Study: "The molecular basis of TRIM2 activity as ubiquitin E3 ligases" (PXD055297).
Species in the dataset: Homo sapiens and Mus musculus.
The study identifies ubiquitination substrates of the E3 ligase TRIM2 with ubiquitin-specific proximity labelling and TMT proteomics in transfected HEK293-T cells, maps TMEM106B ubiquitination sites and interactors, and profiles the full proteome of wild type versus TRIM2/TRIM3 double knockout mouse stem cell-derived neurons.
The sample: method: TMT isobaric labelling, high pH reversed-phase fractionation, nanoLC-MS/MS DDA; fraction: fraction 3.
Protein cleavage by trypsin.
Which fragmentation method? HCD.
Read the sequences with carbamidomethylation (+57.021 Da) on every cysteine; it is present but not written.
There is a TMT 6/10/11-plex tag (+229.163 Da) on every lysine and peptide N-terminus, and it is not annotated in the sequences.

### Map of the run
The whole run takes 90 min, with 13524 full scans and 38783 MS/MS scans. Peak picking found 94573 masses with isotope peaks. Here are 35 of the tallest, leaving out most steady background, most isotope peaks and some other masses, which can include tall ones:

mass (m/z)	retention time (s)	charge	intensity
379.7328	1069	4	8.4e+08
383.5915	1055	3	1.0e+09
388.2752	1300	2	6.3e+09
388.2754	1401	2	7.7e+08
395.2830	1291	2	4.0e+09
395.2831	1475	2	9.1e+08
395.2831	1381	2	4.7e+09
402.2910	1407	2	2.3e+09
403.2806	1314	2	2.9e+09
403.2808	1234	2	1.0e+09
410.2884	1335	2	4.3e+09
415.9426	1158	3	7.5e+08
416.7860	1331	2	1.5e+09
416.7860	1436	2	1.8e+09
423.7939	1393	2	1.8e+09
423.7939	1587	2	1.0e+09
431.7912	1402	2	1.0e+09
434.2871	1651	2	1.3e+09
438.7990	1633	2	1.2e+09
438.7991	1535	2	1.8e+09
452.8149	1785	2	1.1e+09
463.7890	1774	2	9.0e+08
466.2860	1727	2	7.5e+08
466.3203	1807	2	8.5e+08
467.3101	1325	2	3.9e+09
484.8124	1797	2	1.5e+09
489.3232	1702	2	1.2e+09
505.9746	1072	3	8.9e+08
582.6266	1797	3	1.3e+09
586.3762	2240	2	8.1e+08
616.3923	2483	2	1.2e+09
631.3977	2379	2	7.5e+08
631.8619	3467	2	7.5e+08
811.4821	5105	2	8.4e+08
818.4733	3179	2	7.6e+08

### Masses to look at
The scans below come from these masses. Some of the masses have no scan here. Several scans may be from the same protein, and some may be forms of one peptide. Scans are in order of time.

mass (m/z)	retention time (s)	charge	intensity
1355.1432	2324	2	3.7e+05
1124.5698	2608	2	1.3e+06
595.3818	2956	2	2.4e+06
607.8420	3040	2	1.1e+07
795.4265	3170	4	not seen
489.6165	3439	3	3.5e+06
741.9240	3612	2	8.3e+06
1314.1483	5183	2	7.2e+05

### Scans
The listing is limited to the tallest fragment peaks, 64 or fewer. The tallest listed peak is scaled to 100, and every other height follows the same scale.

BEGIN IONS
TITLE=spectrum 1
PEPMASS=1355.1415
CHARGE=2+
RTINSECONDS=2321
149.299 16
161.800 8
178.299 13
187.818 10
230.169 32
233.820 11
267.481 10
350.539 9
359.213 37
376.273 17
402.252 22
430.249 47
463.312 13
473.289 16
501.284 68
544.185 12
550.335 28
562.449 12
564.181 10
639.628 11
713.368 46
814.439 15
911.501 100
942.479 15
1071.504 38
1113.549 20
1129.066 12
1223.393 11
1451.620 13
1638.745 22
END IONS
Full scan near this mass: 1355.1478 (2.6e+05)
Peptide: EAAPDTGAEPSPEDSDPTYSSK (high)
Assigned peaks: 230.169: intact tag, 359.213: b1, 376.273: y1, 402.252: a2, 430.249: b2, 463.312: y2, 473.289: a3, 501.284: b3, 544.185: internal PEDSD, 550.335: y3, 713.368: b5, 814.439: y5, 911.501: y6, 942.479: b8, 1071.504: b9, 1113.549: y8, 1638.745: y13

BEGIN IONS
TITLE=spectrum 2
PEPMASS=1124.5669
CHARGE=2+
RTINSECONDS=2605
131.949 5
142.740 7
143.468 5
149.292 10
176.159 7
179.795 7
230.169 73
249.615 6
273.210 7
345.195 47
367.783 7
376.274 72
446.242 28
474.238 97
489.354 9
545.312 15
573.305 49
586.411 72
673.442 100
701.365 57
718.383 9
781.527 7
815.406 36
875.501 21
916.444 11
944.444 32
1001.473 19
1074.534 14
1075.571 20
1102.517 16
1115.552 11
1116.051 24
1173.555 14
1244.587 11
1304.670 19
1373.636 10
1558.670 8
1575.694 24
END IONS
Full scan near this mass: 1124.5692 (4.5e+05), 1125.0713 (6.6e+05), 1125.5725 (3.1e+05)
Peptide: DEVQNEGTAAESDSPLK (high)
Assigned peaks: 230.169: intact tag, 345.195: b1, 376.274: y1, 446.242: a2, 474.238: b2, 489.354: y2, 545.312: a3, 573.305: b3, 586.411: y3, 673.442: y4, 701.365: b4, 815.406: b5, 875.501: y6, 944.444: b6, 1001.473: b7, 1075.571: y8, 1102.517: b8, 1115.552: prec-H2O++, 1116.051: prec-NH3++, 1173.555: b9, 1244.587: b10, 1304.670: y11, 1373.636: b11, 1558.670: b13-NH3, 1575.694: b13

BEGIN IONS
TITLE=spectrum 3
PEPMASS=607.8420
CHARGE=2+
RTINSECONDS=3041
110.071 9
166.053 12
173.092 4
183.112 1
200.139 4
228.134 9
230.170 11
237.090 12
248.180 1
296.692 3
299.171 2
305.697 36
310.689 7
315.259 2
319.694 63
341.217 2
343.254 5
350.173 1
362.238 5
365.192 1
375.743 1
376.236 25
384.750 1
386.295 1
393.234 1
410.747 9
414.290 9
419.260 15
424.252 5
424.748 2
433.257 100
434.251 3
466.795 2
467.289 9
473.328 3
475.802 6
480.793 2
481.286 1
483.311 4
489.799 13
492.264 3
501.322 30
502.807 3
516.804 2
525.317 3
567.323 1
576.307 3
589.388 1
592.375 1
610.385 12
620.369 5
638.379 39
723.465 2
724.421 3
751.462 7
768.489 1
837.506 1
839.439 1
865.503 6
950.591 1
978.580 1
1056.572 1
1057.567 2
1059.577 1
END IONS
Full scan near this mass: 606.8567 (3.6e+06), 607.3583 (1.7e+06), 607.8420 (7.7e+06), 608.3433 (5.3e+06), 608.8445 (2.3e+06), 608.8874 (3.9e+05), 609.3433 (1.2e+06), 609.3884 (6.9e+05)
Peptide: LASHLNLAM(+15.99) (high)
Assigned peaks: 110.071: Imm-H, 166.053: y1, 173.092: y2-CH4SO, 200.139: internal LN-CO, 228.134: internal LN, 230.170: intact tag, 237.090: y2, 299.171: internal NLA, 310.689: b4-H2O++, 315.259: a1, 319.694: b4++, 341.217: internal LNL, 343.254: b1, 350.173: y3, 365.192: internal HLN, 376.236: b5++, 386.295: a2, 414.290: b2, 424.252: b6-H2O++, 424.748: b6-NH3++, 433.257: b6++, 473.328: a3, 480.793: b7-H2O++, 481.286: b7-NH3++, 483.311: b3-H2O, 489.799: b7++, 501.322: b3, 516.804: b8-NH3++, 525.317: b8++, 610.385: a4, 620.369: b4-H2O, 638.379: b4, 723.465: a5, 751.462: b5, 837.506: a6, 865.503: b6

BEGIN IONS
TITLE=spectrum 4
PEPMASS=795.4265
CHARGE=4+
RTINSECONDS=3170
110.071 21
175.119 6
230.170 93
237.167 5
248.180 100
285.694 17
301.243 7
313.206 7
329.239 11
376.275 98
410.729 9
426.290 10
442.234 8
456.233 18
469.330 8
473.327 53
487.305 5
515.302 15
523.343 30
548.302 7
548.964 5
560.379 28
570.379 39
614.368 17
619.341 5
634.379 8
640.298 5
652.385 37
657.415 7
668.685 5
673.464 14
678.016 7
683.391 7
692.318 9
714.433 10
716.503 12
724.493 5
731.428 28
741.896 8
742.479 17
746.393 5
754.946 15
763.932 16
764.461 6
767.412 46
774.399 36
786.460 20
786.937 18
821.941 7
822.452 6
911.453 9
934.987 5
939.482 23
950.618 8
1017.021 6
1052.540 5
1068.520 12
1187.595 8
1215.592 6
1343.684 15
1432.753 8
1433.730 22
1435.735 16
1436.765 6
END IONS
Peptide: VGEVCHITCKPEYAYGAAGSPPK (fairly high)
Assigned peaks: 110.071: Imm-H, 230.170: intact tag, 237.167: y2++, 285.694: y3++, 301.243: a1, 329.239: b1, 376.275: y1, 456.233: b6++, 473.327: y2, 487.305: a3, 515.302: b3, 548.302: b10+++, 570.379: y3, 614.368: b4, 619.341: internal TCK, 657.415: y4, 678.016: b13+++, 714.433: y5, 774.399: b5, 821.941: b10++, 911.453: b6, 934.987: b12++

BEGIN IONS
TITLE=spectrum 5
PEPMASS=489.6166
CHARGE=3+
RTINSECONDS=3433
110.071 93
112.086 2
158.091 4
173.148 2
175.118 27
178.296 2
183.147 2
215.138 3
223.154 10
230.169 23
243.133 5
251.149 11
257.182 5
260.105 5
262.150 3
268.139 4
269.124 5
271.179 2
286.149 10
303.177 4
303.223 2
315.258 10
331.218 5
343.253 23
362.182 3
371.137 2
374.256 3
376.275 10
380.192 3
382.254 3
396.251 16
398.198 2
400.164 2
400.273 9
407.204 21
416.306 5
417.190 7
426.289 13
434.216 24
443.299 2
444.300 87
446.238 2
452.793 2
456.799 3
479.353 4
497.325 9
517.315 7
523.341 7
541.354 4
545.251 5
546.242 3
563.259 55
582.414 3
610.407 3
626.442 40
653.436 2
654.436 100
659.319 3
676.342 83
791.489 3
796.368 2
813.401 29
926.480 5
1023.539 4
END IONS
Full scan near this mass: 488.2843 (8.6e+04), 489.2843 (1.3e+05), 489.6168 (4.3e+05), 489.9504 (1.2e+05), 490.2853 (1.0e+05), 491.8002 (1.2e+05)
Peptide: LTPLHLEMQR (high)
Assigned peaks: 110.071: Imm-H, 112.086: Imm-R-NH3, 158.091: y1-NH3, 175.118: y1, 215.138: internal LE-CO, 223.154: internal LH-CO, 230.169: intact tag, 243.133: internal LE, 251.149: internal LH, 260.105: internal MQ, 286.149: y2-NH3, 303.177: y2, 315.258: a1, 343.253: b1, 362.182: internal HLE-H2O, 380.192: internal HLE, 396.251: b5++, 398.198: y6-H2O++, 407.204: y6++, 416.306: a2, 417.190: y3-NH3, 426.289: b2-H2O, 434.216: y3, 444.300: b2, 452.793: b6++, 517.315: b7++, 523.341: b3-H2O, 541.354: b3, 545.251: y4-H2O, 563.259: y4, 626.442: a4, 654.436: b4, 659.319: y5-NH3, 676.342: y5, 791.489: b5, 796.368: y6-NH3, 813.401: y6, 926.480: y7, 1023.539: y8

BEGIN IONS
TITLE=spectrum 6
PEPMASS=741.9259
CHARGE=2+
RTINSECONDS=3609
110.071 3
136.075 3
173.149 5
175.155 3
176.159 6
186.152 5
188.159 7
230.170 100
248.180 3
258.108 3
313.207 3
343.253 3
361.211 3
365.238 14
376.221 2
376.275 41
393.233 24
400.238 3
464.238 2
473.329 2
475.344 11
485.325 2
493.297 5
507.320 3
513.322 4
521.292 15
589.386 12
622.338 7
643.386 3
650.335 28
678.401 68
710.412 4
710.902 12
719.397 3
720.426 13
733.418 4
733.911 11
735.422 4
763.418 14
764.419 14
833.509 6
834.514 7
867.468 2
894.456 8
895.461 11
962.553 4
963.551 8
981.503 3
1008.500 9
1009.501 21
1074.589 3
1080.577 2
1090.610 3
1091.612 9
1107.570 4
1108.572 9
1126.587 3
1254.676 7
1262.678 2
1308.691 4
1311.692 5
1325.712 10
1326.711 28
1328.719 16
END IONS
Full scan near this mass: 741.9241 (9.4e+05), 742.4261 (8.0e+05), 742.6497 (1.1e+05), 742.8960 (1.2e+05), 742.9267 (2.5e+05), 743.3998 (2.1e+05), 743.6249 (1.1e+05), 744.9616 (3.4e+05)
Peptide: YQELMNVK (high)
Assigned peaks: 136.075: Imm-Y, 230.170: intact tag, 365.238: a1, 376.275: y1, 393.233: b1, 475.344: y2, 493.297: a2, 521.292: b2, 589.386: y3, 622.338: a3, 650.335: b3, 720.426: y4, 735.422: a4, 763.418: b4, 833.509: y5, 894.456: b5, 962.553: y6, 1008.500: b6, 1090.610: y7, 1107.570: b7

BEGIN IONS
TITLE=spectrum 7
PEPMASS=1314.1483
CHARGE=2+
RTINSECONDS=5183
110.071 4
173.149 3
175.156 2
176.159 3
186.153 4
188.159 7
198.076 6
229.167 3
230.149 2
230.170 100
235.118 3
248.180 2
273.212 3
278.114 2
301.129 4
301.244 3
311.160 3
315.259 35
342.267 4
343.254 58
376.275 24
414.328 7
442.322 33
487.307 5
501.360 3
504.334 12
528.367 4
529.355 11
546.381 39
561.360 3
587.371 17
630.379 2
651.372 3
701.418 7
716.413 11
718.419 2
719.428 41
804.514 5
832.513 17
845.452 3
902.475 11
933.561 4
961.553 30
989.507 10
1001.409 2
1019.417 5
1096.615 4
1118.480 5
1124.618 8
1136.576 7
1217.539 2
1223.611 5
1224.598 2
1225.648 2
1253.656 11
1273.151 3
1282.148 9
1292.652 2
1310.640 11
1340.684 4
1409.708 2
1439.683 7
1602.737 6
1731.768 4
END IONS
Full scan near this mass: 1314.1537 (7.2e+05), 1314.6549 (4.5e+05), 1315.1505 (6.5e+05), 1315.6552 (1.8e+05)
Peptide: IVSW(+3.99)LEYESSFSGEEM(+15.99)QK (fairly high)
Assigned peaks: 230.170: intact tag, 278.114: internal SW(+3.99), 315.259: a1, 343.254: b1, 376.275: y1, 414.328: a2, 442.322: b2, 487.307: y2-NH3, 501.360: a3, 504.334: y2, 529.355: b3, 587.371: y3-CH4SO, 651.372: y3, 701.418: b4-H2O, 716.413: y4-CH4SO, 719.428: b4, 804.514: a5, 832.513: b5, 845.452: y5-CH4SO, 902.475: y6-CH4SO, 933.561: a6, 961.553: b6, 989.507: y7-CH4SO, 1124.618: b7, 1136.576: y8-CH4SO, 1223.611: y9-CH4SO, 1253.656: b8, 1282.148: prec-CH4SO++, 1310.640: y10-CH4SO, 1340.684: b9, 1409.708: b10-H2O, 1439.683: y11-CH4SO, 1602.737: y12-CH4SO

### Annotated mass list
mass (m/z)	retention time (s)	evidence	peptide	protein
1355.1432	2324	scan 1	EAAPDTGAEPSPEDSDPTYSSK	Ccar2
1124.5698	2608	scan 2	DEVQNEGTAAESDSPLK	Ccar2
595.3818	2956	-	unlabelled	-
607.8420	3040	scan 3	LASHLNLAM(+15.99)	Fkbp4
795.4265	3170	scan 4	VGEVCHITCKPEYAYGAAGSPPK	Fkbp4
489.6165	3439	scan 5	LTPLHLEMQR	Ccar2
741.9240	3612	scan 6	YQELMNVK	KRT2 of Homo sapiens (or a close relative), a contaminant
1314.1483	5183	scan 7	IVSW(+3.99)LEYESSFSGEEM(+15.99)QK	Fkbp4

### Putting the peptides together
- Scans 1, 2 and 5: 3 peptides of Cell cycle and apoptosis regulator protein 2 (Ccar2, Q8VDP4). These scans cover residues 288-309, 599-615 and 895-904 of its 922 residues.
- Scans 3, 4 and 7: 3 peptides of Peptidyl-prolyl cis-trans isomerase FKBP4 (Fkbp4, P30416). These scans cover residues 99-121, 296-313 and 319-327 of its 458 residues.